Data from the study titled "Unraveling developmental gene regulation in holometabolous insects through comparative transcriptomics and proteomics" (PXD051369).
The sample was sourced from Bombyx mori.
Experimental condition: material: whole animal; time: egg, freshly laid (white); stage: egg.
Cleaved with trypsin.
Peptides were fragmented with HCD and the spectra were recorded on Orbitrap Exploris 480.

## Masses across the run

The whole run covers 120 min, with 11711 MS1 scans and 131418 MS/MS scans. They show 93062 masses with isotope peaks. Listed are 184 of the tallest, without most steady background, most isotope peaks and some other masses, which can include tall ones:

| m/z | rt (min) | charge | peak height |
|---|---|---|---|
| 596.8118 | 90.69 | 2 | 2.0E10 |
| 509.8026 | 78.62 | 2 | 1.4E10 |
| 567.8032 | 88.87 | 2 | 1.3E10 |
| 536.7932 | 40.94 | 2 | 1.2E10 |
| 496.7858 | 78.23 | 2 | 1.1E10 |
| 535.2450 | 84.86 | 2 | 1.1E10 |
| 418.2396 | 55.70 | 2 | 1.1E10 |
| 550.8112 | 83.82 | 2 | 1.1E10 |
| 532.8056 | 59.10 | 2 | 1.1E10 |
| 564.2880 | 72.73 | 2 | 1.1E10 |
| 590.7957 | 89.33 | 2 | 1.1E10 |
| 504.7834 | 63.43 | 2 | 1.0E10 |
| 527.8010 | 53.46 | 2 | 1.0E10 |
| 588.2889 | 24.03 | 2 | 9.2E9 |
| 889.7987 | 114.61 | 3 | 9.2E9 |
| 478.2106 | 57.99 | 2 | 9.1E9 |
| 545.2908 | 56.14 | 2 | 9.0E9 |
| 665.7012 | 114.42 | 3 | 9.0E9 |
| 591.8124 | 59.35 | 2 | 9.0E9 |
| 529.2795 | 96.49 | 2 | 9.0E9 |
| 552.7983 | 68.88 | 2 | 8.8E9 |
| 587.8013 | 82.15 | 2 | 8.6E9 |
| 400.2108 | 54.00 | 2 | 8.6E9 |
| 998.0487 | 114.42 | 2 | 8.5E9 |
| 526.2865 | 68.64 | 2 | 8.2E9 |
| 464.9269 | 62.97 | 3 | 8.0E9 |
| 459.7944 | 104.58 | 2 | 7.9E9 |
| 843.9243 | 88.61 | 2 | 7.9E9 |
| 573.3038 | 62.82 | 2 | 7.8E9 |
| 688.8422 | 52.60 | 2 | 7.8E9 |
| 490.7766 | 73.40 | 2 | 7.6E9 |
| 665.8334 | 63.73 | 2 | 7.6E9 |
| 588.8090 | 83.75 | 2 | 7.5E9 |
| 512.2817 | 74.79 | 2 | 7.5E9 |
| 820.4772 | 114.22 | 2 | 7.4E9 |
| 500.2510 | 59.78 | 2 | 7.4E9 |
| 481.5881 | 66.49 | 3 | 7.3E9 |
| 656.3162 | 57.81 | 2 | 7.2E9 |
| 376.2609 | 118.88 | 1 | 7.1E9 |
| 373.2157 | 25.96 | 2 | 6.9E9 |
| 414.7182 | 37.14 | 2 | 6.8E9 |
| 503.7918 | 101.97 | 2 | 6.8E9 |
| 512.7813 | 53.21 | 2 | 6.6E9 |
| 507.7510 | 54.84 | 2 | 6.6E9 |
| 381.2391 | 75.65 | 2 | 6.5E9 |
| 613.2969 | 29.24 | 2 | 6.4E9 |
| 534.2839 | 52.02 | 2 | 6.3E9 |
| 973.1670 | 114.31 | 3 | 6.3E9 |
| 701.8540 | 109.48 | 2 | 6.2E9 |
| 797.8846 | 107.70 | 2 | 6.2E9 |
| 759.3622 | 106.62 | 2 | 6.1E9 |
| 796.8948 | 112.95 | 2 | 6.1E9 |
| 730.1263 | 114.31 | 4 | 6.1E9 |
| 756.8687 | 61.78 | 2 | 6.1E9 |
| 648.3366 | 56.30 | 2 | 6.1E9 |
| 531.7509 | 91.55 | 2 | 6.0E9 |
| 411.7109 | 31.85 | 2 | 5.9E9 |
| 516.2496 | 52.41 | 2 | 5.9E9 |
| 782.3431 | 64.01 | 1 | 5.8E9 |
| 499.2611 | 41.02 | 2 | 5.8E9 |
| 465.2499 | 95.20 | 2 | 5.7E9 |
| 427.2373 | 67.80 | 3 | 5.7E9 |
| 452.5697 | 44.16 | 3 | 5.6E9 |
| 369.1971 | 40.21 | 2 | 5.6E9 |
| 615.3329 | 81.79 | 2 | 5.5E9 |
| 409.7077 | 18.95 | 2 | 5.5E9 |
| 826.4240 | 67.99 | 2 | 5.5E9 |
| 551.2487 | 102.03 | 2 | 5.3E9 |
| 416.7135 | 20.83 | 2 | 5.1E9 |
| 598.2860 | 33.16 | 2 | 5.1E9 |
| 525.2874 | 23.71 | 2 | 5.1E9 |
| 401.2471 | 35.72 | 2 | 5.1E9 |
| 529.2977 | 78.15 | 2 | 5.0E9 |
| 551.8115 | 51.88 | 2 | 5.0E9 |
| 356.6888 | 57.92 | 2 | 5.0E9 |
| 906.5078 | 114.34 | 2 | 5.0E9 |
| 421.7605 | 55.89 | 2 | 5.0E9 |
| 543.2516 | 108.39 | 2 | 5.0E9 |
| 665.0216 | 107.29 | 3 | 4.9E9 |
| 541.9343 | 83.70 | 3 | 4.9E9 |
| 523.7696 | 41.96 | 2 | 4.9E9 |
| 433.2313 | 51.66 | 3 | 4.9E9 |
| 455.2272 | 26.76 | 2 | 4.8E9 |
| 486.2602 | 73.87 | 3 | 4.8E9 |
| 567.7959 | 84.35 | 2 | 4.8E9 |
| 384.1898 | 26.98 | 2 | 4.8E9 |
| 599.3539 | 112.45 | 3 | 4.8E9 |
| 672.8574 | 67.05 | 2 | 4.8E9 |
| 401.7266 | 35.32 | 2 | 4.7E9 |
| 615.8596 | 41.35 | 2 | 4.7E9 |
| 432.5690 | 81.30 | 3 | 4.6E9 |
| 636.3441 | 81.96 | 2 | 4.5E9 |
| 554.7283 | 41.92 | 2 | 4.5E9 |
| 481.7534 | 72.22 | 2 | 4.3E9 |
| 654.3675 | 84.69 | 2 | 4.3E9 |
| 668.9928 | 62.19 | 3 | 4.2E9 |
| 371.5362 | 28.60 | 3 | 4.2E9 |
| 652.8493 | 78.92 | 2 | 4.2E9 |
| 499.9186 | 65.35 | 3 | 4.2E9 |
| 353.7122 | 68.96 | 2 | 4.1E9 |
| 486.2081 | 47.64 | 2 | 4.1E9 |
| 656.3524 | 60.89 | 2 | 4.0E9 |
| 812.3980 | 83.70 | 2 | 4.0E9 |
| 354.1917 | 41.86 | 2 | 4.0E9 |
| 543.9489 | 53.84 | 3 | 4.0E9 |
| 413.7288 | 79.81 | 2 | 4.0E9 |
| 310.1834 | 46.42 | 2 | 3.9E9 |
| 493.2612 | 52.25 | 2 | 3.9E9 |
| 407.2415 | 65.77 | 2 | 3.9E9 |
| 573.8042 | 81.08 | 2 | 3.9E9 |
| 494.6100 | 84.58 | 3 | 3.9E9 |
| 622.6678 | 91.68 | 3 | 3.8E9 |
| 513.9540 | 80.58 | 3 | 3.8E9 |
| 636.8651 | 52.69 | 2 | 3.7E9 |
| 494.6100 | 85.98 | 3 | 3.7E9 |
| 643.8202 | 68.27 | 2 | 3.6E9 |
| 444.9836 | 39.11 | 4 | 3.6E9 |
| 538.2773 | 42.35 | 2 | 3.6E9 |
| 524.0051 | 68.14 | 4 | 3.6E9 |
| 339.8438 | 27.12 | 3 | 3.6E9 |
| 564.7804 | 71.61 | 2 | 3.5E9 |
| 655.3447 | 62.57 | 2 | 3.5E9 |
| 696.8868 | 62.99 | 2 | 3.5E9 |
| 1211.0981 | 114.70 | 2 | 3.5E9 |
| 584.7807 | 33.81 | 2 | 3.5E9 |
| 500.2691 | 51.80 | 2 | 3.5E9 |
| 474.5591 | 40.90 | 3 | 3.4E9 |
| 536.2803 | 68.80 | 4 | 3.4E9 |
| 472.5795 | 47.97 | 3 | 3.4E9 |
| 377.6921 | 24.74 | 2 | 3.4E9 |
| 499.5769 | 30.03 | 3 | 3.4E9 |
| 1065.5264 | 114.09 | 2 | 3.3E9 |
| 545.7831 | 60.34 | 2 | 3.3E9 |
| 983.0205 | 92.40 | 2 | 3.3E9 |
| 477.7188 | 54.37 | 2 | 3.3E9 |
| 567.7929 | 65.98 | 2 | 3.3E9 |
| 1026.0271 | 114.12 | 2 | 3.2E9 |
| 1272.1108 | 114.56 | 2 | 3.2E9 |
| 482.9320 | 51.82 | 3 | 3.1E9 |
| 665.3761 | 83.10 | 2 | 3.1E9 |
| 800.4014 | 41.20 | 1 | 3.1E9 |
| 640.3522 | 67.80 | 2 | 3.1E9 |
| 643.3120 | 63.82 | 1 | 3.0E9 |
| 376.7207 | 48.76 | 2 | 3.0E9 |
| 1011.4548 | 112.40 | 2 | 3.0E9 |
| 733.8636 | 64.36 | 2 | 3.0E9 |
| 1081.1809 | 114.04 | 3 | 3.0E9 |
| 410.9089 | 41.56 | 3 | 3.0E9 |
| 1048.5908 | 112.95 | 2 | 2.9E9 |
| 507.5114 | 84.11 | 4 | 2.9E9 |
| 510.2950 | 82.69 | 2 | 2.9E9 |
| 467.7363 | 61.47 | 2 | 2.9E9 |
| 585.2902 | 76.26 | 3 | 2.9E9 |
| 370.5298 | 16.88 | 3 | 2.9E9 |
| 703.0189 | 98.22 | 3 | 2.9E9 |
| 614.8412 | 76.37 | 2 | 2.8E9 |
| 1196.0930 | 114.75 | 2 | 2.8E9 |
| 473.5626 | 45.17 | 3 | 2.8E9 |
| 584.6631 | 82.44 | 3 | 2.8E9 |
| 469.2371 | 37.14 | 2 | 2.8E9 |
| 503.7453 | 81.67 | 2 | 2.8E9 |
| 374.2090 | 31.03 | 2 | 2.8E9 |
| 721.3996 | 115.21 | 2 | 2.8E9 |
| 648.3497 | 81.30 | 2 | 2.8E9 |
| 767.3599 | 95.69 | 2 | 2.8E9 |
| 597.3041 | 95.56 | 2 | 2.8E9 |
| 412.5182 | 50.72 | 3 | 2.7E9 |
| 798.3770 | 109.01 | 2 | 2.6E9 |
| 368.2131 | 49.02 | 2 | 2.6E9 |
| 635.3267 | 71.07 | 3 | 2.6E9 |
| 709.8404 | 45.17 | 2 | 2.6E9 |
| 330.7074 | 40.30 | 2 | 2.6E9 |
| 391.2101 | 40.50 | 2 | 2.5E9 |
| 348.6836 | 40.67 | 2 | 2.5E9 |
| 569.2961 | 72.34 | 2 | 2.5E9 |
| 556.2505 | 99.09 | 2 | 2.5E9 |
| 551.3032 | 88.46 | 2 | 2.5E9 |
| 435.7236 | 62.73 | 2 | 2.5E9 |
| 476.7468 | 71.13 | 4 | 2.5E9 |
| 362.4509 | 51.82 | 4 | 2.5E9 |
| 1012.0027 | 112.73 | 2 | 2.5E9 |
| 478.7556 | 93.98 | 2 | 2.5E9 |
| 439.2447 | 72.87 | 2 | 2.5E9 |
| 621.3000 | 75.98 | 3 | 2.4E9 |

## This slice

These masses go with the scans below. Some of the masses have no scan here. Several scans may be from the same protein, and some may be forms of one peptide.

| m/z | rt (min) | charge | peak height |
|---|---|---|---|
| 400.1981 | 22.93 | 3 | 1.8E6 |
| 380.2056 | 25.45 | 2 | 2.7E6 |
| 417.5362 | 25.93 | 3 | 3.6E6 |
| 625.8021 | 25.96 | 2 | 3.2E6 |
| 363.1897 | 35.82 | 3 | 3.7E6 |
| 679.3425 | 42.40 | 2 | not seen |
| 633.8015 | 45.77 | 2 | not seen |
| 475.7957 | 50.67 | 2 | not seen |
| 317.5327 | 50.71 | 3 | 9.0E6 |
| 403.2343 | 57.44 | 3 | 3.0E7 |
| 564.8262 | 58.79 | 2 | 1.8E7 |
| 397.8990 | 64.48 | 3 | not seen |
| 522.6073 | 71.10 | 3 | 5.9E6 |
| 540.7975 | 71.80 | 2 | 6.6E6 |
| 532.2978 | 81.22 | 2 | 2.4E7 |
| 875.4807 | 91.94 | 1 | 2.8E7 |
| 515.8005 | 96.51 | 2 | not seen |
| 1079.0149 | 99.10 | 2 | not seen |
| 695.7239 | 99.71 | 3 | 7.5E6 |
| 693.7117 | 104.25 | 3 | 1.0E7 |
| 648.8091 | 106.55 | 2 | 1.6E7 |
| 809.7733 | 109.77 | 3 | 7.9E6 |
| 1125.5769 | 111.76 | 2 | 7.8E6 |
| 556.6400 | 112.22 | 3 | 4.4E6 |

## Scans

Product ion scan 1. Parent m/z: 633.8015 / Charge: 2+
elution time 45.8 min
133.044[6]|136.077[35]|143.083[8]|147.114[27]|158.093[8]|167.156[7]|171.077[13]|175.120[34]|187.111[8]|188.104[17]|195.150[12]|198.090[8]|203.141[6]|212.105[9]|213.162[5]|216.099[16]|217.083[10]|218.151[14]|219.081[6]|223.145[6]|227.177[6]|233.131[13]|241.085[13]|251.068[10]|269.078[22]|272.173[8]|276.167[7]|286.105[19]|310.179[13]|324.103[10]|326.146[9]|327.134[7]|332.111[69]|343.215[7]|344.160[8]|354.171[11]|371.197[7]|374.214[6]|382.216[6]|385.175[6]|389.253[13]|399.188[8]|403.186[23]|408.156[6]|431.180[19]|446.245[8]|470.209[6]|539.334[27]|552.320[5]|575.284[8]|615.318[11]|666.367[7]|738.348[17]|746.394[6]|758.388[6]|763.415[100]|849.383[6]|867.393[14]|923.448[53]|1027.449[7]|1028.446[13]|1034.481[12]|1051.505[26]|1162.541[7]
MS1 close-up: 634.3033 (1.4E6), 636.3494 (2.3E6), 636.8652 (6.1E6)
Ions assigned: {"175.120": "y1", "276.167": "y2", "389.253": "y3", "552.320": "y4", "666.367": "y5", "763.415": "y6", "382.216": "y6^2+", "923.448": "y7", "1051.505": "y8", "216.099": "b2", "344.160": "b3", "158.093": "y1-NH3", "746.394": "y6-NH3", "1034.481": "y8-NH3", "198.090": "b2-H2O", "326.146": "b3-H2O", "327.134": "b3-NH3", "188.104": "a2", "212.105": "internal PN", "133.044": "imm(C(cam))", "136.077": "imm(Y)"}
Possible sequences:
* NTQC[+57.0215]PNYLTR 99%
Source protein: Uncharacterized protein (A0A8R2R075)

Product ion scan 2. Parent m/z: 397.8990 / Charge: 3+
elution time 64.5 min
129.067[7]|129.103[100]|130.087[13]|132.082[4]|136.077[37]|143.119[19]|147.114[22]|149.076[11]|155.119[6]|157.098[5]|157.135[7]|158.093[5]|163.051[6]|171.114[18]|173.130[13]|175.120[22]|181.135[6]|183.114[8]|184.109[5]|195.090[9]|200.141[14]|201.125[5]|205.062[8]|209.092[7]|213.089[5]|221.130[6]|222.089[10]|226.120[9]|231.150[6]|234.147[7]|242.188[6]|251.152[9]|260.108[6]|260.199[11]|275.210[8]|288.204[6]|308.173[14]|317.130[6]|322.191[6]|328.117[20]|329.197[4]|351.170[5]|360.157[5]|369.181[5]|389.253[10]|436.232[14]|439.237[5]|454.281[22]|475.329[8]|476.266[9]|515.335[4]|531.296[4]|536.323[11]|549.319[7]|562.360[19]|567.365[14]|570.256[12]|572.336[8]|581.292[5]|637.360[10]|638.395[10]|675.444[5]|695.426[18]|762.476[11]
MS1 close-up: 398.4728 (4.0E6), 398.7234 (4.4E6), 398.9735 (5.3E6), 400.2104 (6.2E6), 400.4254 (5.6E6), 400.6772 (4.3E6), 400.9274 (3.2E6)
Ions assigned: {"147.114": "y1", "275.210": "y2", "475.329": "y4", "562.360": "y5", "675.444": "y6", "762.476": "y7", "260.108": "b2", "317.130": "b3", "129.103": "y1-H2O", "130.087": "y1-NH3"}
Possible sequences:
* MQGLSLSSLKK 90%
Source protein: Cytochrome c oxidase subunit NDUFA4 (101739922, A0A8R2M8Q6)

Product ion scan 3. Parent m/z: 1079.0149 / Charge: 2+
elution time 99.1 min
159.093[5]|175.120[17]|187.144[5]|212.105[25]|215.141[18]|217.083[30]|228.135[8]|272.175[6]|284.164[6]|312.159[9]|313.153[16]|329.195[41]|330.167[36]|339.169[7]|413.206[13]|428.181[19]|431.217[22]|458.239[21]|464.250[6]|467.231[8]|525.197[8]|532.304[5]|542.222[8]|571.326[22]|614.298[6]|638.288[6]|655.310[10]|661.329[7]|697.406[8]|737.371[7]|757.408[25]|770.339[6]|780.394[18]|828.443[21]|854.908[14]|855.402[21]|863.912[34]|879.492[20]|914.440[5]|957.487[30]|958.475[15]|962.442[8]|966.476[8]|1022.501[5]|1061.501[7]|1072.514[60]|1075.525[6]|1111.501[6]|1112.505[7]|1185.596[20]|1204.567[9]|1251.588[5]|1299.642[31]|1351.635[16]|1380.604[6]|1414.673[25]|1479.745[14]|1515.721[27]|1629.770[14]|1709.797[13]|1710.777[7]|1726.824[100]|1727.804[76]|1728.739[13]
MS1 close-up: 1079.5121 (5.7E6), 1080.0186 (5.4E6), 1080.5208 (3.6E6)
Ions assigned: {"175.120": "y1", "272.175": "y2", "329.195": "y3", "458.239": "y4", "571.326": "y5", "757.408": "y6", "828.443": "y7", "957.487": "y8", "1072.514": "y9", "1185.596": "y10", "1299.642": "y11", "1414.673": "y12", "1515.721": "y13", "1629.770": "y14", "1726.824": "y15", "863.912": "y15^2+", "914.440": "y16^2+", "217.083": "b2", "330.167": "b3", "431.217": "b4", "1709.797": "y15-NH3", "854.908": "y15-H2O^2+", "855.402": "y15-NH3^2+", "312.159": "b3-H2O", "413.206": "b4-H2O", "187.144": "internal LT-CO", "212.105": "internal PN", "215.141": "internal LT", "228.135": "internal NI", "313.153": "internal TPN", "428.181": "internal PNTD", "542.222": "internal PNTDN", "655.310": "internal PNTDNI", "159.093": "imm(W)"}
Possible sequences:
* TDLTPNTDNIDEAWIEGPR 99%
Source protein: Uncharacterized protein (A0A8R2R075)

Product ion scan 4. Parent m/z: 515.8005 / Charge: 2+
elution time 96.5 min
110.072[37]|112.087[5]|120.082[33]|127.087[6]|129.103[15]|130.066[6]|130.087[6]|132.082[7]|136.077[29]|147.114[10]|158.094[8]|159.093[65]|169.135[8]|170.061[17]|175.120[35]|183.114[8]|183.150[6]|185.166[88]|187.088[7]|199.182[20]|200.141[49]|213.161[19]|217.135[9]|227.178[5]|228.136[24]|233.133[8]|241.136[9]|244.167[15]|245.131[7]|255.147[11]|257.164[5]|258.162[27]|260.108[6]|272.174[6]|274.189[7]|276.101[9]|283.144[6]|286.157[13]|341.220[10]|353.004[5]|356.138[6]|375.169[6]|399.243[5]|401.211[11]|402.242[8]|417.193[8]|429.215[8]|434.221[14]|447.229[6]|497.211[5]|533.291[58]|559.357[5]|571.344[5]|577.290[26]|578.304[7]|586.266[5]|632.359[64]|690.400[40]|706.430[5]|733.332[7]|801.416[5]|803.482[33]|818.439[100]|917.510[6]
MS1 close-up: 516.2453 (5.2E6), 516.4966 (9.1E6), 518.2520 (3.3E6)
Ions assigned: {"175.120": "y1", "274.189": "y2", "434.221": "y3", "533.291": "y4", "632.359": "y5", "818.439": "y6", "917.510": "y7", "213.161": "b2", "399.243": "b3", "158.094": "y1-NH3", "257.164": "y2-NH3", "417.193": "y3-NH3", "801.416": "y6-NH3", "401.211": "y6-NH3^2+", "185.166": "a2", "258.162": "internal VW-CO", "260.108": "internal VC[+57.0215]", "286.157": "internal VW", "112.087": "imm(R-NH3)", "159.093": "imm(W)"}
Possible sequences:
* LVWVVC[+57.0215]VR 99%
Source protein: Uncharacterized protein (A0A8R2R075)

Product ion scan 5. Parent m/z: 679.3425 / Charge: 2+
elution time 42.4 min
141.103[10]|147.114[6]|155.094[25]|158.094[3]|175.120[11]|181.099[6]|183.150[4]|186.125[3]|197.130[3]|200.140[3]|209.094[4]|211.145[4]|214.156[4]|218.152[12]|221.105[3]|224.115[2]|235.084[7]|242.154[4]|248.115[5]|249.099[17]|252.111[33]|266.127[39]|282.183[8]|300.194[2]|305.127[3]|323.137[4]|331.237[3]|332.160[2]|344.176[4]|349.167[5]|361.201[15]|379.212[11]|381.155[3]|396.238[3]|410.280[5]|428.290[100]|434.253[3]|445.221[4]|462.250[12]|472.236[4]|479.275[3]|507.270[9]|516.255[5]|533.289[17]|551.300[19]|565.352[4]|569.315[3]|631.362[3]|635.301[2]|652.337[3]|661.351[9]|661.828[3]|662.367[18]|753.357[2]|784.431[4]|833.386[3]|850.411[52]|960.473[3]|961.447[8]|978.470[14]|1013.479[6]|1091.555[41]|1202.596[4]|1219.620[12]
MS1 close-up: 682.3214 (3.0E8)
Ions assigned: {"175.120": "y1", "551.300": "y4", "753.357": "y6", "850.411": "y7", "978.470": "y8", "1091.555": "y9", "1219.620": "y10", "266.127": "b2", "379.212": "b3", "507.270": "b4", "158.094": "y1-NH3", "533.289": "y4-H2O", "833.386": "y7-NH3", "961.447": "y8-NH3", "1202.596": "y10-NH3", "248.115": "b2-H2O", "249.099": "b2-NH3", "361.201": "b3-H2O", "479.275": "a4", "214.156": "internal QL-CO", "242.154": "internal QL"}
Possible sequences:
* HQLQPSDVNYR via the M+1 peak 99%
Source protein: S-methyl-5'-thioadenosine phosphorylase (733102, Q1HQ82)

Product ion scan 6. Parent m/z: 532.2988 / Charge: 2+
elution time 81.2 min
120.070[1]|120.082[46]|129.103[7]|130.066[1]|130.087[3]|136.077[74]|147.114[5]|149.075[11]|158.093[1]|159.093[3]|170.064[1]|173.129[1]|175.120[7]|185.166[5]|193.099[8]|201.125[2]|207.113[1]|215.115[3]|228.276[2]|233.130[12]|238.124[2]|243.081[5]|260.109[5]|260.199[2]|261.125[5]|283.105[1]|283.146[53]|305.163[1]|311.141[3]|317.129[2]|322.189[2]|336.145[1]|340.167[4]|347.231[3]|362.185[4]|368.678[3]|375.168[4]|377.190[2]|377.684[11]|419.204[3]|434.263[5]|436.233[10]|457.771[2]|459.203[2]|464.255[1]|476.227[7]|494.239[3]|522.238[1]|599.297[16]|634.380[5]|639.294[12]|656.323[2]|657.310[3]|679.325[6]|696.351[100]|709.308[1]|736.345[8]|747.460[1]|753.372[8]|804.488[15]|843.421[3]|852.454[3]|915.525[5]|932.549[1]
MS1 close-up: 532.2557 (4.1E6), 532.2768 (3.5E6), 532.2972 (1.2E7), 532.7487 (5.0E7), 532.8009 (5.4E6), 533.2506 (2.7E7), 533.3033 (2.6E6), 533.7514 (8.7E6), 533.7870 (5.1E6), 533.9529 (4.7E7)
Compared with scan 2, the neutral mass is about 128.09 Da lighter. Shared peaks include scan 2's b2, b3 and y1. Shifted by that mass: scan 2's y4 to 347.231 (y3 here), y5 to 434.263 (y4 here), y7 to 634.380 (y6 here).
Ions assigned: {"147.114": "y1", "260.199": "y2", "347.231": "y3", "434.263": "y4", "634.380": "y6", "747.460": "y7", "804.488": "y8", "932.549": "y9", "260.109": "b2", "317.129": "b3", "129.103": "y1-H2O", "130.087": "y1-NH3", "915.525": "y9-NH3", "457.771": "y9-H2O^2+", "243.081": "b2-NH3"}
Possible sequences:
* MQGLSLSSLK 90%
Source protein: Cytochrome c oxidase subunit NDUFA4 (101739922, A0A8R2M8Q6)

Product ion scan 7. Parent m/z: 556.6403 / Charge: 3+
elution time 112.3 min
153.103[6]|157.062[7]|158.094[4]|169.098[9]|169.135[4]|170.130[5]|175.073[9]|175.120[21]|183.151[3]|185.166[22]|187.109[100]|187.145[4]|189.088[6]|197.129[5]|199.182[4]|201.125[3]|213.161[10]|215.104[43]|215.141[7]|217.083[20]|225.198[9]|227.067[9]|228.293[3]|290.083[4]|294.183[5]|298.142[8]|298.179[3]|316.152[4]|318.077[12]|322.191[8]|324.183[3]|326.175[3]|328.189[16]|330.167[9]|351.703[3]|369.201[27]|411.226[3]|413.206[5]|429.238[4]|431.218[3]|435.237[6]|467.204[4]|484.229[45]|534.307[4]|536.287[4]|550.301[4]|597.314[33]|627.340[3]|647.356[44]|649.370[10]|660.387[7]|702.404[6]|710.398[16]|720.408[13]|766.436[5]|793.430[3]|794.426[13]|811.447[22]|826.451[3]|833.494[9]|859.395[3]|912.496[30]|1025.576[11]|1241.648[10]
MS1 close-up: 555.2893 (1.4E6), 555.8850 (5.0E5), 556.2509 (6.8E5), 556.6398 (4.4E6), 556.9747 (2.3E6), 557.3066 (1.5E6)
Ions assigned: {"175.120": "y1", "369.201": "y3", "484.229": "y4", "597.314": "y5", "710.398": "y6", "811.447": "y7", "912.496": "y8", "1025.576": "y9", "1241.648": "y11", "215.104": "b2", "328.189": "b3", "158.094": "y1-NH3", "467.204": "y4-NH3", "793.430": "y7-H2O", "794.426": "y7-NH3", "187.109": "a2", "185.166": "internal VL-CO", "187.145": "internal LT-CO", "189.088": "internal SE-CO", "197.129": "internal LT-H2O", "213.161": "internal VL", "215.141": "internal LT", "217.083": "internal SE", "298.142": "internal VSE-H2O", "316.152": "internal VSE", "330.167": "internal SEL", "429.238": "internal LVSE", "431.218": "internal SELT"}
Possible sequences:
* DVLVSELTTLIN[+0.9840]GHR 99%
Source protein: Uncharacterized protein (A0A8R2R075)

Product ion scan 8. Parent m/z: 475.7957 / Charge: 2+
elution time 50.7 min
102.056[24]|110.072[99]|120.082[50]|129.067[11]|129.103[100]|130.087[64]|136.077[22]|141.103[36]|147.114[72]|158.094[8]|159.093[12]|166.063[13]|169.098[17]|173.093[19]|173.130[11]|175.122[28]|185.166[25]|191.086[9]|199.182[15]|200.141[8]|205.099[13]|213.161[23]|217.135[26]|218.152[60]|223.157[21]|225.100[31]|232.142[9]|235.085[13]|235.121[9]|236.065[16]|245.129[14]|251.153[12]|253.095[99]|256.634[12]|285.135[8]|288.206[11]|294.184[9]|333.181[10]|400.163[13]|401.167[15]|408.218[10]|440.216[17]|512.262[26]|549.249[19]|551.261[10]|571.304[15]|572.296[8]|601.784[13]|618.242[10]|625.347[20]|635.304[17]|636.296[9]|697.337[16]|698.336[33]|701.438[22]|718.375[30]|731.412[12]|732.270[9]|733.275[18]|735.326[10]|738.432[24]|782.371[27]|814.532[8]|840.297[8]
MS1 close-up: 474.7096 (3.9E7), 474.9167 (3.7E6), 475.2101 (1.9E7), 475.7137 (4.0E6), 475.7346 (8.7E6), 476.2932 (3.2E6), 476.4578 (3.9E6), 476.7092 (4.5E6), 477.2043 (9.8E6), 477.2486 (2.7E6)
Ions assigned: {"175.122": "y1", "512.262": "y4", "256.634": "y4^2+", "625.347": "y5", "738.432": "y6", "213.161": "b2", "158.094": "y1-NH3", "185.166": "a2", "102.056": "imm(E)", "110.072": "imm(H)"}
Possible sequences:
* VLLIHAER 95%
Source protein: Uncharacterized protein (A0A8R2R075)

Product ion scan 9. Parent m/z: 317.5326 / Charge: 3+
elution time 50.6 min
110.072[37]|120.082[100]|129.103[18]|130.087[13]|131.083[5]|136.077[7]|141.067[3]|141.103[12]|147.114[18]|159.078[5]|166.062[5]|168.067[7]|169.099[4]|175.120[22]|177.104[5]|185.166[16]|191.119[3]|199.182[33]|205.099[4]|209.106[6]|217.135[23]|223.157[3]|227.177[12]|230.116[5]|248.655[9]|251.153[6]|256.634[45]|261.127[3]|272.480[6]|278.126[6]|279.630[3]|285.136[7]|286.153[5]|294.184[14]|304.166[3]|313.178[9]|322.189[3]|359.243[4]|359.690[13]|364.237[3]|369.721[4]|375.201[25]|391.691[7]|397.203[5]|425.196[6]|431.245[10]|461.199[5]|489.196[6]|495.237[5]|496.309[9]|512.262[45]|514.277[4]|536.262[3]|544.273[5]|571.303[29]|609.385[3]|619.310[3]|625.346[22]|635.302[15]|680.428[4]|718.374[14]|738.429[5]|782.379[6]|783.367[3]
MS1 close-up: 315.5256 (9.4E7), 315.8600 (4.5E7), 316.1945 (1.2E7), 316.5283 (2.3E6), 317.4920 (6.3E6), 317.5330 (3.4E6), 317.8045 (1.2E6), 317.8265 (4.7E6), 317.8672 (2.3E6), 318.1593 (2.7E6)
Same neutral mass as scan 8, in a different charge state and at about the same time. Recurring here: scan 8's y1, y4, y4^2+, y5 and y6.
Ions assigned: {"175.120": "y1", "304.166": "y2", "375.201": "y3", "512.262": "y4", "256.634": "y4^2+", "625.346": "y5", "313.178": "y5^2+", "738.429": "y6", "369.721": "y6^2+", "286.153": "y2-H2O", "495.237": "y4-NH3", "185.166": "a2", "322.189": "internal IHA", "364.237": "internal LIH", "110.072": "imm(H)"}
Possible sequences:
* VLLIHAER 99%
Source protein: Uncharacterized protein (A0A8R2R075)

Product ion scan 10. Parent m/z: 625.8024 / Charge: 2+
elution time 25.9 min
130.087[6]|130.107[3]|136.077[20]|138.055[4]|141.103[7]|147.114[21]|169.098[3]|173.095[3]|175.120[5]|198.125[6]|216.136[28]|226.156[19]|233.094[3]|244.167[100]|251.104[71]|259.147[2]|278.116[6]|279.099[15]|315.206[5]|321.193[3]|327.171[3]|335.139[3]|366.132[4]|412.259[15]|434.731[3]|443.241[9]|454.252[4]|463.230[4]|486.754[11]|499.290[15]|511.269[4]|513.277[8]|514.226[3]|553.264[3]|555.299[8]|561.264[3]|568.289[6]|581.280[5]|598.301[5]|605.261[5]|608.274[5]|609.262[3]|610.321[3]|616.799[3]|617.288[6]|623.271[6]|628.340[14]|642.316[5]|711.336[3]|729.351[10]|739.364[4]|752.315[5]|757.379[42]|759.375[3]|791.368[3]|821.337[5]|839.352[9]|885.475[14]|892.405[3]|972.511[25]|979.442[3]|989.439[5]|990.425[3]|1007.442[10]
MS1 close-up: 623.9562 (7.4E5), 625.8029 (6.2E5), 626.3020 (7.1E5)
Ions assigned: {"147.114": "y1", "244.167": "y2", "315.206": "y3", "412.259": "y4", "499.290": "y5", "628.340": "y6", "757.379": "y7", "885.475": "y8", "443.241": "y8^2+", "972.511": "y9", "486.754": "y9^2+", "568.289": "y10^2+", "279.099": "b2", "366.132": "b3", "623.271": "b5", "752.315": "b6", "839.352": "b7", "1007.442": "b9", "130.087": "y1-NH3", "226.156": "y2-H2O", "610.321": "y6-H2O", "739.364": "y7-H2O", "434.731": "y8-NH3^2+", "605.261": "b5-H2O", "821.337": "b7-H2O", "989.439": "b9-H2O", "251.104": "a2", "979.442": "a9", "616.799": "prec-H2O^2+", "617.288": "prec-NH3^2+", "141.103": "internal PA-CO", "169.098": "internal PA", "198.125": "internal SK-H2O", "216.136": "internal SK", "136.077": "imm(Y)"}
Possible sequences:
* DYSKEESPAPK 99%
Source protein: Cytochrome c oxidase subunit NDUFA4 (101739922, A0A8R2M8Q6)

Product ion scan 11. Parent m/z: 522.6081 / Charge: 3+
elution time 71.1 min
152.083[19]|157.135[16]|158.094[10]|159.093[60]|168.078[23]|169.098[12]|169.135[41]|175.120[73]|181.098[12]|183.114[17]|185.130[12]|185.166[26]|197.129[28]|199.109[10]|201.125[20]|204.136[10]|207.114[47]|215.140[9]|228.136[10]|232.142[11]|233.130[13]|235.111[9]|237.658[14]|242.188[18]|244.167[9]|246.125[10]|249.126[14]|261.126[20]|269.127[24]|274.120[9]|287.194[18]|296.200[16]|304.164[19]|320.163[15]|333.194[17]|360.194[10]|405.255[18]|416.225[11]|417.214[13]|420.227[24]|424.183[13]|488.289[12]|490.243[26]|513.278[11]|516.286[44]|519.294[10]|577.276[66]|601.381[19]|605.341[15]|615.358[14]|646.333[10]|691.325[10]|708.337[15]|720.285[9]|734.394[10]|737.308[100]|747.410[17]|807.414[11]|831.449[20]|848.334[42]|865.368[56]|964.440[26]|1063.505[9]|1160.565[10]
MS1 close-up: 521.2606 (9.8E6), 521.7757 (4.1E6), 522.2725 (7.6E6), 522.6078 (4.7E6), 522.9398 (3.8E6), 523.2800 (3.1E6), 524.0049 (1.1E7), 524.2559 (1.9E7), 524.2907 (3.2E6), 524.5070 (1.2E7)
Ions assigned: {"175.120": "y1", "304.164": "y2", "490.243": "y3", "577.276": "y4", "737.308": "y5", "865.368": "y6", "964.440": "y7", "1063.505": "y8", "1160.565": "y9", "242.188": "b2", "405.255": "b3", "601.381": "b5", "158.094": "y1-NH3", "720.285": "y5-NH3", "848.334": "y6-NH3", "424.183": "y6-H2O^2+", "169.135": "internal PV-CO", "197.129": "internal PV", "228.136": "internal VQ", "233.130": "internal YP-CO", "246.125": "internal SW-CO", "261.126": "internal YP", "274.120": "internal SW", "296.200": "internal PVV", "360.194": "internal YPV", "488.289": "internal KYPV", "159.093": "imm(W)"}
Possible sequences:
* IKYPVVQC[+57.0215]SWER via the M+1 peak 99%
Source protein: Uncharacterized protein (A0A8R2R075)

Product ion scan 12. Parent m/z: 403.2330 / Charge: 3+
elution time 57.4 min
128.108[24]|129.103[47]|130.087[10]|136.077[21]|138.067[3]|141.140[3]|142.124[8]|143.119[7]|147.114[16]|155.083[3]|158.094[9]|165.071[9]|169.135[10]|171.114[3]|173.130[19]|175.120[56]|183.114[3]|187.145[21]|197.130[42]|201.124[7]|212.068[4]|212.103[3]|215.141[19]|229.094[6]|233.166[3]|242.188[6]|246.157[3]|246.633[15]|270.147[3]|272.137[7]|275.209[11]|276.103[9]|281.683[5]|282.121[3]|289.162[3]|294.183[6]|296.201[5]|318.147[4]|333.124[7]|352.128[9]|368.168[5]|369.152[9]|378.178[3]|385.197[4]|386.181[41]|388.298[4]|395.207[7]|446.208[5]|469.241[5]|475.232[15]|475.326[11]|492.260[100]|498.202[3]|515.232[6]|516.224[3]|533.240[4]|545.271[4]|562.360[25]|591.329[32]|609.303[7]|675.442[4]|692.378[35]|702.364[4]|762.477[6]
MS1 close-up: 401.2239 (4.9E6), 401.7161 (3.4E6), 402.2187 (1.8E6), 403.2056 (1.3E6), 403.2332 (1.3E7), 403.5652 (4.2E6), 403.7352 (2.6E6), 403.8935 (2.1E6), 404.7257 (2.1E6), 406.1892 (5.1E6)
Compared with scan 2, the neutral mass is about 16.00 Da heavier. Shared peaks include scan 2's y1, y2, y4, y5, y6 and y7. Moved by the same mass: that scan's b2 to 276.103, b3 to 333.124.
Ions assigned: {"147.114": "y1", "275.209": "y2", "388.298": "y3", "475.326": "y4", "562.360": "y5", "281.683": "y5^2+", "675.442": "y6", "762.477": "y7", "276.103": "b2", "333.124": "b3", "446.208": "b4", "533.240": "b5", "129.103": "y1-H2O", "130.087": "y1-NH3", "212.103": "b2-CH4SO", "469.241": "b5-CH4SO", "515.232": "b5-H2O"}
Possible sequences:
* M[+15.9949]QGLSLSSLKK 99%
Source protein: Cytochrome c oxidase subunit NDUFA4 (101739922, A0A8R2M8Q6)

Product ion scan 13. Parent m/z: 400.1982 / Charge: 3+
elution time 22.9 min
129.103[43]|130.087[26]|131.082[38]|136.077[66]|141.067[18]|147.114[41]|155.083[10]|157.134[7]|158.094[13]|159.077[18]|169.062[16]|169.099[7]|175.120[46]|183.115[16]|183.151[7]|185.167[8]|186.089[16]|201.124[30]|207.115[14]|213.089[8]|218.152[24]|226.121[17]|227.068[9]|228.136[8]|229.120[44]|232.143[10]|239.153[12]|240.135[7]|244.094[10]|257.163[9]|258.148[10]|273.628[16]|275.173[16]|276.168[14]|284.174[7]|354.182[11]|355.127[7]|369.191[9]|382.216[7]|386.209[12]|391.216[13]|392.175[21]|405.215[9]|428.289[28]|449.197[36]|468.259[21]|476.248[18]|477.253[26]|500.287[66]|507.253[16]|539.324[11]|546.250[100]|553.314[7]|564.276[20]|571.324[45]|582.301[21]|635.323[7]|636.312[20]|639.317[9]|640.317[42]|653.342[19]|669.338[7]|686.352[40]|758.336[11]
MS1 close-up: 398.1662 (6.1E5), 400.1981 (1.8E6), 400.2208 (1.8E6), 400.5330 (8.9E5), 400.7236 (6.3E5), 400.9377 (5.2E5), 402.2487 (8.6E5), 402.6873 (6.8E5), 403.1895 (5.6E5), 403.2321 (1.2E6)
Ions assigned: {"175.120": "y1", "232.143": "y2", "449.197": "y4", "546.250": "y5", "273.628": "y5^2+", "758.336": "y7", "507.253": "y9^2+", "564.276": "y10^2+", "186.089": "b2", "653.342": "b6", "169.062": "b2-NH3", "635.323": "b6-H2O", "636.312": "b6-NH3", "158.094": "a2", "257.163": "a3", "369.191": "internal RPD", "468.259": "internal VRPD"}
Possible sequences:
* ANVRPDPNCGR 99%
Source protein: Uncharacterized protein (A0A8R2R075)

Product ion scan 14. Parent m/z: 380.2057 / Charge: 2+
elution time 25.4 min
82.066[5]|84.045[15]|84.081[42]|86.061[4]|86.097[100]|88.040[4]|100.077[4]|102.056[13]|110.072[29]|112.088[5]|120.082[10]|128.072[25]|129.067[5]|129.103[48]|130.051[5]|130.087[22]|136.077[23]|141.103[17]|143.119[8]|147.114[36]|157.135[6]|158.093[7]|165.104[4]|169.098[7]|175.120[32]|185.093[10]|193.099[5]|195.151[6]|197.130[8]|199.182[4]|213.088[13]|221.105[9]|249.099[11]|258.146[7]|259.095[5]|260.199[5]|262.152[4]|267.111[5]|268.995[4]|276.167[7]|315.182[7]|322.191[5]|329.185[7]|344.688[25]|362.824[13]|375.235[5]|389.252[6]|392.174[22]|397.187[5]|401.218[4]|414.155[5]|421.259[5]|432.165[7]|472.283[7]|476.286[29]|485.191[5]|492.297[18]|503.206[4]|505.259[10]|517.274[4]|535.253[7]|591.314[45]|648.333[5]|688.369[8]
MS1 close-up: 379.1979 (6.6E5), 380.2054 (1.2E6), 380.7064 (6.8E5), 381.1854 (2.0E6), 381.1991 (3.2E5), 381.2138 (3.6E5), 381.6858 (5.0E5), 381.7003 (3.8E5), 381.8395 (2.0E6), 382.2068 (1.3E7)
Ions assigned: {"175.120": "y1", "276.167": "y2", "389.252": "y3", "476.286": "y4", "591.314": "y5", "688.369": "y6", "344.688": "y6^2+", "169.098": "b2", "158.093": "y1-NH3", "141.103": "a2", "86.097": "imm(L/I)", "88.040": "imm(D)", "112.088": "imm(R-NH3)"}
Possible sequences:
* APDSITR 99%
Source protein: Uncharacterized protein (A0A8R2R075)

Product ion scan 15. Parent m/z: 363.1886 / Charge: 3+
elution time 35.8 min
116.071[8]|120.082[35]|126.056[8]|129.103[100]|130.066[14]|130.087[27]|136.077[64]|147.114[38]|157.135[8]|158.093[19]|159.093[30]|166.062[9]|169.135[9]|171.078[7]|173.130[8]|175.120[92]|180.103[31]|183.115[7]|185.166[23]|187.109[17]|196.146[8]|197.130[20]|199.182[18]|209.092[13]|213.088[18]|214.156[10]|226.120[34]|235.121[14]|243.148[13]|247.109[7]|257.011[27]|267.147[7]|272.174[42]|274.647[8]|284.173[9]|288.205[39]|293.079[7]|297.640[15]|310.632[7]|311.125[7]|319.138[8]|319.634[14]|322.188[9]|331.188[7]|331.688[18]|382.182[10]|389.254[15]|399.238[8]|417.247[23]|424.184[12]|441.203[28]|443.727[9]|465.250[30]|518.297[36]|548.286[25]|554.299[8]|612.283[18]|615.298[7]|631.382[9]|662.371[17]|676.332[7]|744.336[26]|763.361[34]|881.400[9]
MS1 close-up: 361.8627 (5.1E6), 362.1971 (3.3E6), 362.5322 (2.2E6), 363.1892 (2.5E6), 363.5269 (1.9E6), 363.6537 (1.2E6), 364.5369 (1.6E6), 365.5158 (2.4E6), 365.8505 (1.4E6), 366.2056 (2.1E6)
Ions assigned: {"147.114": "y1", "389.254": "y3", "662.371": "y5", "331.688": "y5^2+", "129.103": "y1-H2O", "130.087": "y1-NH3", "159.093": "imm(W)"}
Possible sequences:
* NPDVSWNKK 70%
* none of these 30%
Source protein: Cytochrome c oxidase subunit NDUFA4 (101739922, A0A8R2M8Q6), if the peptide is right

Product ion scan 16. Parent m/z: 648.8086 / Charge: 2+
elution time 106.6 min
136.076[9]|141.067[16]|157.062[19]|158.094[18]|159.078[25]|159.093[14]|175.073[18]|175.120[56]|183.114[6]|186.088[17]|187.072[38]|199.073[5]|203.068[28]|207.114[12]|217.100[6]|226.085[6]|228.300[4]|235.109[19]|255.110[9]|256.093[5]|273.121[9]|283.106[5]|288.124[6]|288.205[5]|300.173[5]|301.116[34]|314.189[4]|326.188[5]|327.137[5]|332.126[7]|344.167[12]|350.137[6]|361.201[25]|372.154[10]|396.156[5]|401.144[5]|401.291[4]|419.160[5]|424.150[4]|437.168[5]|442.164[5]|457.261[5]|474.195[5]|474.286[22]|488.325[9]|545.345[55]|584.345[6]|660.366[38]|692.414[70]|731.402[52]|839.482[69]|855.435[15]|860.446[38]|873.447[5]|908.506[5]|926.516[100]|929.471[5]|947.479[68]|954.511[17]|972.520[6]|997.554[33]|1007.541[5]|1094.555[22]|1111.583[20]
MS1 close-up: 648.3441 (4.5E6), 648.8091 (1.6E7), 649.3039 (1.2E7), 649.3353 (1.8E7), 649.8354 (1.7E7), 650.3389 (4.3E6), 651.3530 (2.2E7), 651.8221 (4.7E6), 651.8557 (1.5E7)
Ions assigned: {"175.120": "y1", "361.201": "y2", "474.286": "y3", "660.366": "y4", "731.402": "y5", "860.446": "y6", "947.479": "y7", "1094.555": "y8", "203.068": "b2", "350.137": "b3", "437.168": "b4", "158.094": "y1-NH3", "457.261": "y3-NH3", "929.471": "y7-H2O", "332.126": "b3-H2O", "419.160": "b4-H2O", "175.073": "a2", "159.093": "imm(W)"}
Possible sequences:
* SDFSEAWLWR 99%
Source protein: Uncharacterized protein (A0A8R2R075)

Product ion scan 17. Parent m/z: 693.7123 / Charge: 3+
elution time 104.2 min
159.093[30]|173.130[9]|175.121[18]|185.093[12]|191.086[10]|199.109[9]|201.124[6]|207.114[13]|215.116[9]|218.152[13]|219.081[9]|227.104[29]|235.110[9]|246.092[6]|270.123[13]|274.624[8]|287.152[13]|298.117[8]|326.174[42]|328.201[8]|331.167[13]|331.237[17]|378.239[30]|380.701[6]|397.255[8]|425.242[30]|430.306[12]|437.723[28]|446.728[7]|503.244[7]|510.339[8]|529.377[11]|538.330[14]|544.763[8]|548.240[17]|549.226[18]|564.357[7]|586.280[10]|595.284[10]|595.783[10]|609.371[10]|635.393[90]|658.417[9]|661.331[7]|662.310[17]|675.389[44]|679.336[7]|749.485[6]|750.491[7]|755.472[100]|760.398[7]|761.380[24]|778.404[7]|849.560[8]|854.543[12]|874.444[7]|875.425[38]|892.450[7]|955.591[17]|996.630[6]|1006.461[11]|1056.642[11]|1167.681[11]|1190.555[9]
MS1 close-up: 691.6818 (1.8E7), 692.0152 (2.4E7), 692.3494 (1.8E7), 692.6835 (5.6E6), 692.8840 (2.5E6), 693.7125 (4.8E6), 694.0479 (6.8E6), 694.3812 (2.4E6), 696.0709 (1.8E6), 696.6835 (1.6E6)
Ions assigned: {"218.152": "y2", "331.237": "y3", "430.306": "y4", "529.377": "y5", "658.417": "y6", "755.472": "y7", "378.239": "y7^2+", "854.543": "y8", "955.591": "y9", "1056.642": "y10", "679.336": "b6", "778.404": "b7", "892.450": "b8", "446.728": "b8^2+", "201.124": "y2-NH3", "548.240": "b5-H2O", "549.226": "b5-NH3", "274.624": "b5-H2O^2+", "661.331": "b6-H2O", "662.310": "b6-NH3", "331.167": "b6-H2O^2+", "760.398": "b7-H2O", "761.380": "b7-NH3", "380.701": "b7-H2O^2+", "874.444": "b8-H2O", "875.425": "b8-NH3", "437.723": "b8-H2O^2+", "1006.461": "b9-NH3", "503.244": "b9-H2O^2+", "287.152": "a2", "199.109": "internal PE-CO", "227.104": "internal PE", "246.092": "internal NM", "326.174": "internal VPE", "425.242": "internal VPEV", "538.330": "internal PEVVL", "159.093": "imm(W)"}
Possible sequences:
* QWGGHLVNMTTVPEVVLAK 99%
Source protein: S-methyl-5'-thioadenosine phosphorylase (733102, Q1HQ82)

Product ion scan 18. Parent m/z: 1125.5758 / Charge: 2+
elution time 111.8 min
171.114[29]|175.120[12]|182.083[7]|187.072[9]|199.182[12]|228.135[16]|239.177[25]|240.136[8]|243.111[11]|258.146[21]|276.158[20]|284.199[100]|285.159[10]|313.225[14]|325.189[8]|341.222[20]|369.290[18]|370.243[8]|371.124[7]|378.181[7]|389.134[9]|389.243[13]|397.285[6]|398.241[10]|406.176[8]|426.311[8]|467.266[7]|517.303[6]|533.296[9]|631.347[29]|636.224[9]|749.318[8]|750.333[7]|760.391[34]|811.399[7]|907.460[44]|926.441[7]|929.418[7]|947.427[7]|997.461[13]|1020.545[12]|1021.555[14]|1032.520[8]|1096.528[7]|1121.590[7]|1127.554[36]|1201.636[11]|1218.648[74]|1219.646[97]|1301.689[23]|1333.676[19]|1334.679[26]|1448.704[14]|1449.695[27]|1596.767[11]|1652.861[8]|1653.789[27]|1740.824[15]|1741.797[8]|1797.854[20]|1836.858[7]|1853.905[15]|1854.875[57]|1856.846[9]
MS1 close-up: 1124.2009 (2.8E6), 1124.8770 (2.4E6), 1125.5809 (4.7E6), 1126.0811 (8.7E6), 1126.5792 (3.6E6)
Ions assigned: {"276.158": "y2", "389.243": "y3", "517.303": "y4", "631.347": "y5", "760.391": "y6", "907.460": "y7", "1020.545": "y8", "1121.590": "y9", "1218.648": "y10", "1333.676": "y11", "1448.704": "y12", "171.114": "b2", "284.199": "b3", "397.285": "b4", "258.146": "y2-H2O", "1836.858": "y17-NH3", "369.290": "a4", "228.135": "internal IGG", "341.222": "internal GIIG", "1021.555": "y8 isotope", "1219.646": "y10 isotope", "1334.679": "y11 isotope"}
Possible sequences:
* IGIIGGSGFDDPTLFENQIEK 99%
Source protein: S-methyl-5'-thioadenosine phosphorylase (733102, Q1HQ82)

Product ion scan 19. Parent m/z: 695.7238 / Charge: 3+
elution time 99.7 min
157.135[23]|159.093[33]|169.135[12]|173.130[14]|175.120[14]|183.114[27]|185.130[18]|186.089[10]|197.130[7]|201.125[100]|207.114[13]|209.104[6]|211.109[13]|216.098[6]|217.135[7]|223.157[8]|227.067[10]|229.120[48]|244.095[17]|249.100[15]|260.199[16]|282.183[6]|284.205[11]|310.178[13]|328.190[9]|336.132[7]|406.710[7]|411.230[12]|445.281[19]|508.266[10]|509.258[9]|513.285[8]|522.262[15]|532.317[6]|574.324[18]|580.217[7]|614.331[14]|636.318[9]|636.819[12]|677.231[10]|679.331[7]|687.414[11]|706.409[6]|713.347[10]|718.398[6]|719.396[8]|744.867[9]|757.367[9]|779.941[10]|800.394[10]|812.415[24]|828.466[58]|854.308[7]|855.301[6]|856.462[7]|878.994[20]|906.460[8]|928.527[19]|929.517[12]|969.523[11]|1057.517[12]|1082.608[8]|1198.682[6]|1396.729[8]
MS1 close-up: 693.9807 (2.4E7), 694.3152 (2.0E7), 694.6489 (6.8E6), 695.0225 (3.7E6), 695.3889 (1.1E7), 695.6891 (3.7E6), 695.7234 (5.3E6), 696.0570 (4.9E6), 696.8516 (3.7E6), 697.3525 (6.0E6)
Ions assigned: {"260.199": "y2", "445.281": "y4", "574.324": "y5", "687.414": "y6", "1198.682": "y11", "706.409": "y13^2+", "779.941": "y14^2+", "828.466": "y15^2+", "878.994": "y16^2+", "928.527": "y17^2+", "229.120": "b2", "328.190": "b3", "969.523": "b18^2+", "211.109": "b2-H2O", "310.178": "b3-H2O", "411.230": "b4-H2O", "201.125": "a2", "186.089": "internal GQ"}
Possible sequences:
* EVVTPFGRPSDVLIEGQIK via the M+1 peak 99%
Source protein: S-methyl-5'-thioadenosine phosphorylase (733102, Q1HQ82)

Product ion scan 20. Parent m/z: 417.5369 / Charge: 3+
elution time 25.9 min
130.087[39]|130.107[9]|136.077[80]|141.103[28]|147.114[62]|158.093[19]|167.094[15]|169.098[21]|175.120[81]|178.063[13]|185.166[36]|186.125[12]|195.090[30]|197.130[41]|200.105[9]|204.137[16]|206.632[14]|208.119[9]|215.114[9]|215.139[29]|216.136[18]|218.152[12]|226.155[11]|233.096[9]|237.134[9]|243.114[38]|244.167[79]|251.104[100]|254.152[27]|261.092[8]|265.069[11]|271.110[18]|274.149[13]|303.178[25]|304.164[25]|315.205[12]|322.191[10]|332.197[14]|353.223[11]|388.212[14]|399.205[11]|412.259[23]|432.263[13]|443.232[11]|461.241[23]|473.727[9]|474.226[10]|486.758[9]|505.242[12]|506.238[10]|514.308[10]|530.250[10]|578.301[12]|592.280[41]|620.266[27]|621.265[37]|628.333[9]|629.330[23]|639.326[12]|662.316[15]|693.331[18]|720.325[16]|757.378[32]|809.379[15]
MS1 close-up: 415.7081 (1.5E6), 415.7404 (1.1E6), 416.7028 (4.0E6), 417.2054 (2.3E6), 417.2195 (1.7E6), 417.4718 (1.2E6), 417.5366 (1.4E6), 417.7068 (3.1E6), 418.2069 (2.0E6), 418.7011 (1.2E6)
The same neutral mass as scan 10, in a different charge state and at about the same time. The peaks in common include scan 10's y1, y2, y3, y4, y6, y7 and y9^2+.
Ions assigned: {"147.114": "y1", "244.167": "y2", "315.205": "y3", "412.259": "y4", "206.632": "y4^2+", "628.333": "y6", "757.378": "y7", "486.758": "y9^2+", "130.087": "y1-NH3", "226.155": "y2-H2O", "261.092": "b2-H2O", "251.104": "a2", "474.226": "internal SKEE", "136.077": "imm(Y)"}
Possible sequences:
* DYSKEESPAPK 99%
Source protein: Cytochrome c oxidase subunit NDUFA4 (101739922, A0A8R2M8Q6)

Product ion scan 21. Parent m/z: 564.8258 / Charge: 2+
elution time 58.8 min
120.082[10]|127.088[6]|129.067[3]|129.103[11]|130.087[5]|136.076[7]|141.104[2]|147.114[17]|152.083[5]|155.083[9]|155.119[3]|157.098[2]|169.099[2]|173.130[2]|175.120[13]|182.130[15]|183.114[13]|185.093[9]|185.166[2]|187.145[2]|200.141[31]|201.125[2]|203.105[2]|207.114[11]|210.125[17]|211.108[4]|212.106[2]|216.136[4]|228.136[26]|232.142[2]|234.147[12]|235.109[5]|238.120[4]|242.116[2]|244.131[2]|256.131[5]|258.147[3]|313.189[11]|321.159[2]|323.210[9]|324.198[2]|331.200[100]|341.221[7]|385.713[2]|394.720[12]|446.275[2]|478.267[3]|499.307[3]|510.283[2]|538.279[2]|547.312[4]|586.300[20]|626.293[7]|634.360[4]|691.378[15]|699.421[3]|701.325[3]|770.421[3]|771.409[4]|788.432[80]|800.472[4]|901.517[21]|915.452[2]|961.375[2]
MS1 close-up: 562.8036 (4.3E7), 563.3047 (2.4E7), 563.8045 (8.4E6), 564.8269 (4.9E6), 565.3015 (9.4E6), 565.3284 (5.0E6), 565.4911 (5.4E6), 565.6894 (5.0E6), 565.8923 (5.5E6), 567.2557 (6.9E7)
Ions assigned: {"175.120": "y1", "446.275": "y4", "634.360": "y6", "691.378": "y7", "788.432": "y8", "394.720": "y8^2+", "901.517": "y9", "228.136": "b2", "341.221": "b3", "770.421": "y8-H2O", "771.409": "y8-NH3", "385.713": "y8-H2O^2+", "210.125": "b2-H2O", "211.108": "b2-NH3", "323.210": "b3-H2O", "324.198": "b3-NH3", "478.267": "b5-NH3", "200.141": "a2", "127.088": "internal PG-CO", "155.083": "internal PG", "173.130": "internal SL-CO", "183.114": "internal SL-H2O", "201.125": "internal SL", "242.116": "internal PGS"}
Possible sequences:
* QVLPGSTASLR 99%
Source protein: Uncharacterized protein (A0A8R2R075)

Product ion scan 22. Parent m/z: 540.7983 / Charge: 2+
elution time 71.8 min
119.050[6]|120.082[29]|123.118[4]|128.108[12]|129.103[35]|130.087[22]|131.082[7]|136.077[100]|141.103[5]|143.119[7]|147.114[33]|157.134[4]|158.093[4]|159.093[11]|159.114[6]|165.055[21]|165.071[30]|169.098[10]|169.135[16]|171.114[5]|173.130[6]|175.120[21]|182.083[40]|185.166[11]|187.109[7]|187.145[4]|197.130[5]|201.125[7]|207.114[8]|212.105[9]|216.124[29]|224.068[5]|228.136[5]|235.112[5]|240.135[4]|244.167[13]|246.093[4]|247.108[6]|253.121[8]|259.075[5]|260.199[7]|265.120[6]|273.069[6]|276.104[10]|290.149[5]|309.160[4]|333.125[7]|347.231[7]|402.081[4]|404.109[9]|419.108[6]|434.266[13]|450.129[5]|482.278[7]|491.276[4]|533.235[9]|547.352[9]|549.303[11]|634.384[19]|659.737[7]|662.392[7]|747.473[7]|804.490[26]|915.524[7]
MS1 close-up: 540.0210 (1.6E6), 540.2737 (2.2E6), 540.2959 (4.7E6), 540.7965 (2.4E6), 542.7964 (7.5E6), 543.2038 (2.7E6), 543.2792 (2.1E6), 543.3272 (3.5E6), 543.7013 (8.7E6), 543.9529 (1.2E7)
Ions assigned: {"147.114": "y1", "260.199": "y2", "347.231": "y3", "434.266": "y4", "547.352": "y5", "634.384": "y6", "747.473": "y7", "804.490": "y8", "276.104": "b2", "333.125": "b3", "533.235": "b5", "129.103": "y1-H2O", "130.087": "y1-NH3", "915.524": "y9-NH3", "212.105": "b2-CH4SO", "259.075": "b2-NH3"}
Possible sequences:
* M[+15.9949]QGLSLSSLK via the M+1 peak 99%
Source protein: Cytochrome c oxidase subunit NDUFA4 (101739922, A0A8R2M8Q6)

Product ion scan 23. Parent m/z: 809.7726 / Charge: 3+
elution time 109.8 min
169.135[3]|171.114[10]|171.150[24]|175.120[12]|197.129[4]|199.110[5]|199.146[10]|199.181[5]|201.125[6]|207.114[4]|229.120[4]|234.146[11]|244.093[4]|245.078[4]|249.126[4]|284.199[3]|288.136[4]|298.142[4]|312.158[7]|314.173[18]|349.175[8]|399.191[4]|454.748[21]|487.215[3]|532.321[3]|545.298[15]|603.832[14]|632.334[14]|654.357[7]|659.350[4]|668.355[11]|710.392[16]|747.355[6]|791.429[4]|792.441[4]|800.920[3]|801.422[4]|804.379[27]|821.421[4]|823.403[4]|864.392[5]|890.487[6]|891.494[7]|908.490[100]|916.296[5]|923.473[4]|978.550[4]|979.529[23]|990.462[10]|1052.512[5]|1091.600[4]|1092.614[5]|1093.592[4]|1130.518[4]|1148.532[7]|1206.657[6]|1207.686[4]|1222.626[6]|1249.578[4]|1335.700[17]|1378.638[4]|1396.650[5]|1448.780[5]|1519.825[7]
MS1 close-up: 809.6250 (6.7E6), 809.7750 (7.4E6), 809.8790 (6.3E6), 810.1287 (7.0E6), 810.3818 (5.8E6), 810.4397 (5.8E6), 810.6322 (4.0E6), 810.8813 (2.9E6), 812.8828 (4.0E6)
Ions assigned: {"175.120": "y1", "710.392": "y6", "908.490": "y8", "454.748": "y8^2+", "979.529": "y9", "1092.614": "y10", "171.114": "b2", "284.199": "b3", "978.550": "b9", "1206.657": "b11", "603.832": "b11^2+", "1335.700": "b12", "668.355": "b12^2+", "1448.780": "b13", "1519.825": "b14", "890.487": "y8-H2O", "659.350": "b12-H2O^2+", "199.110": "internal PT", "201.125": "internal SL", "229.120": "internal LD", "245.078": "internal DE"}
Possible sequences:
* LGLTQLQHSLDELAPTGTYTIR 99%
Source protein: Uncharacterized protein (A0A8R2R075)
Further peaks fit a co-eluting peptide: VVDLSASFEGSQDQNYVFTGTWGDSPVDSK/4 at m/z 809.63, with b2 199.146, y2 234.146, b3 314.173, y3 349.175, y5 545.298, y6 632.334, y7 747.355, y8 804.379, y9 990.462, y11 1148.532, y12 1249.578, y13 1396.650

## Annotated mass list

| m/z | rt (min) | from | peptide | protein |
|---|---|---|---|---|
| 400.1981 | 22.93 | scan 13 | ANVRPDPNCGR | Uncharacterized protein (A0A8R2R075) |
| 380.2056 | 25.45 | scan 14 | APDSITR | Uncharacterized protein (A0A8R2R075) |
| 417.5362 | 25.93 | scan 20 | DYSKEESPAPK | Cytochrome c oxidase subunit NDUFA4 (A0A8R2M8Q6) |
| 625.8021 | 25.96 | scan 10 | DYSKEESPAPK | Cytochrome c oxidase subunit NDUFA4 (A0A8R2M8Q6) |
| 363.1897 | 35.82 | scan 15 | NPDVSWNKK (uncertain) | Cytochrome c oxidase subunit NDUFA4 (A0A8R2M8Q6), if the peptide is right |
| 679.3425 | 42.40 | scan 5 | HQLQPSDVNYR via the M+1 peak | S-methyl-5'-thioadenosine phosphorylase (Q1HQ82) |
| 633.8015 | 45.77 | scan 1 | NTQC[+57.0215]PNYLTR | Uncharacterized protein (A0A8R2R075) |
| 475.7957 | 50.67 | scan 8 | VLLIHAER | Uncharacterized protein (A0A8R2R075) |
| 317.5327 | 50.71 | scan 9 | VLLIHAER | Uncharacterized protein (A0A8R2R075) |
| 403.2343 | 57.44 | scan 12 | M[+15.9949]QGLSLSSLKK | Cytochrome c oxidase subunit NDUFA4 (A0A8R2M8Q6) |
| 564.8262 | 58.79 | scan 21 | QVLPGSTASLR | Uncharacterized protein (A0A8R2R075) |
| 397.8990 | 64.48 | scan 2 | MQGLSLSSLKK | Cytochrome c oxidase subunit NDUFA4 (A0A8R2M8Q6) |
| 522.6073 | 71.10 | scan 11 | IKYPVVQC[+57.0215]SWER via the M+1 peak | Uncharacterized protein (A0A8R2R075) |
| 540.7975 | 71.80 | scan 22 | M[+15.9949]QGLSLSSLK via the M+1 peak | Cytochrome c oxidase subunit NDUFA4 (A0A8R2M8Q6) |
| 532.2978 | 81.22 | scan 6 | MQGLSLSSLK | Cytochrome c oxidase subunit NDUFA4 (A0A8R2M8Q6) |
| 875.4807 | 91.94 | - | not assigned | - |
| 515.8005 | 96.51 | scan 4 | LVWVVC[+57.0215]VR | Uncharacterized protein (A0A8R2R075) |
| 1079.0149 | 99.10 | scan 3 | TDLTPNTDNIDEAWIEGPR | Uncharacterized protein (A0A8R2R075) |
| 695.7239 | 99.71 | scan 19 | EVVTPFGRPSDVLIEGQIK via the M+1 peak | S-methyl-5'-thioadenosine phosphorylase (Q1HQ82) |
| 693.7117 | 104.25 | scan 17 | QWGGHLVNMTTVPEVVLAK | S-methyl-5'-thioadenosine phosphorylase (Q1HQ82) |
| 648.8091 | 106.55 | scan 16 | SDFSEAWLWR | Uncharacterized protein (A0A8R2R075) |
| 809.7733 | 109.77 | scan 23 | LGLTQLQHSLDELAPTGTYTIR | Uncharacterized protein (A0A8R2R075) |
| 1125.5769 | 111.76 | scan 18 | IGIIGGSGFDDPTLFENQIEK | S-methyl-5'-thioadenosine phosphorylase (Q1HQ82) |
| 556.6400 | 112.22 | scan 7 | DVLVSELTTLIN[+0.9840]GHR | Uncharacterized protein (A0A8R2R075) |

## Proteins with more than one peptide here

- Scans 1, 3, 4, 7, 8, 9, 11, 13, 14, 16, 21 and 23: 11 peptides of Uncharacterized protein (A0A8R2R075). These scans cover residues 147-158, 169-176, 194-212, 230-251, 291-298, 554-563, 682-692, 721-735, 803-812, 828-834 and 940-950 of its 1771 residues.
- Scans 2, 6, 10, 12, 20 and 22: 3 peptides of Cytochrome c oxidase subunit NDUFA4 (101739922, A0A8R2M8Q6). These scans cover residues 1-11 and 70-80 of its 81 residues. Scan 15 may belong here too.
- Scans 5, 17, 18 and 19: 4 peptides of S-methyl-5'-thioadenosine phosphorylase (733102, Q1HQ82). These scans cover residues 9-48, 62-72 and 185-203 of its 279 residues.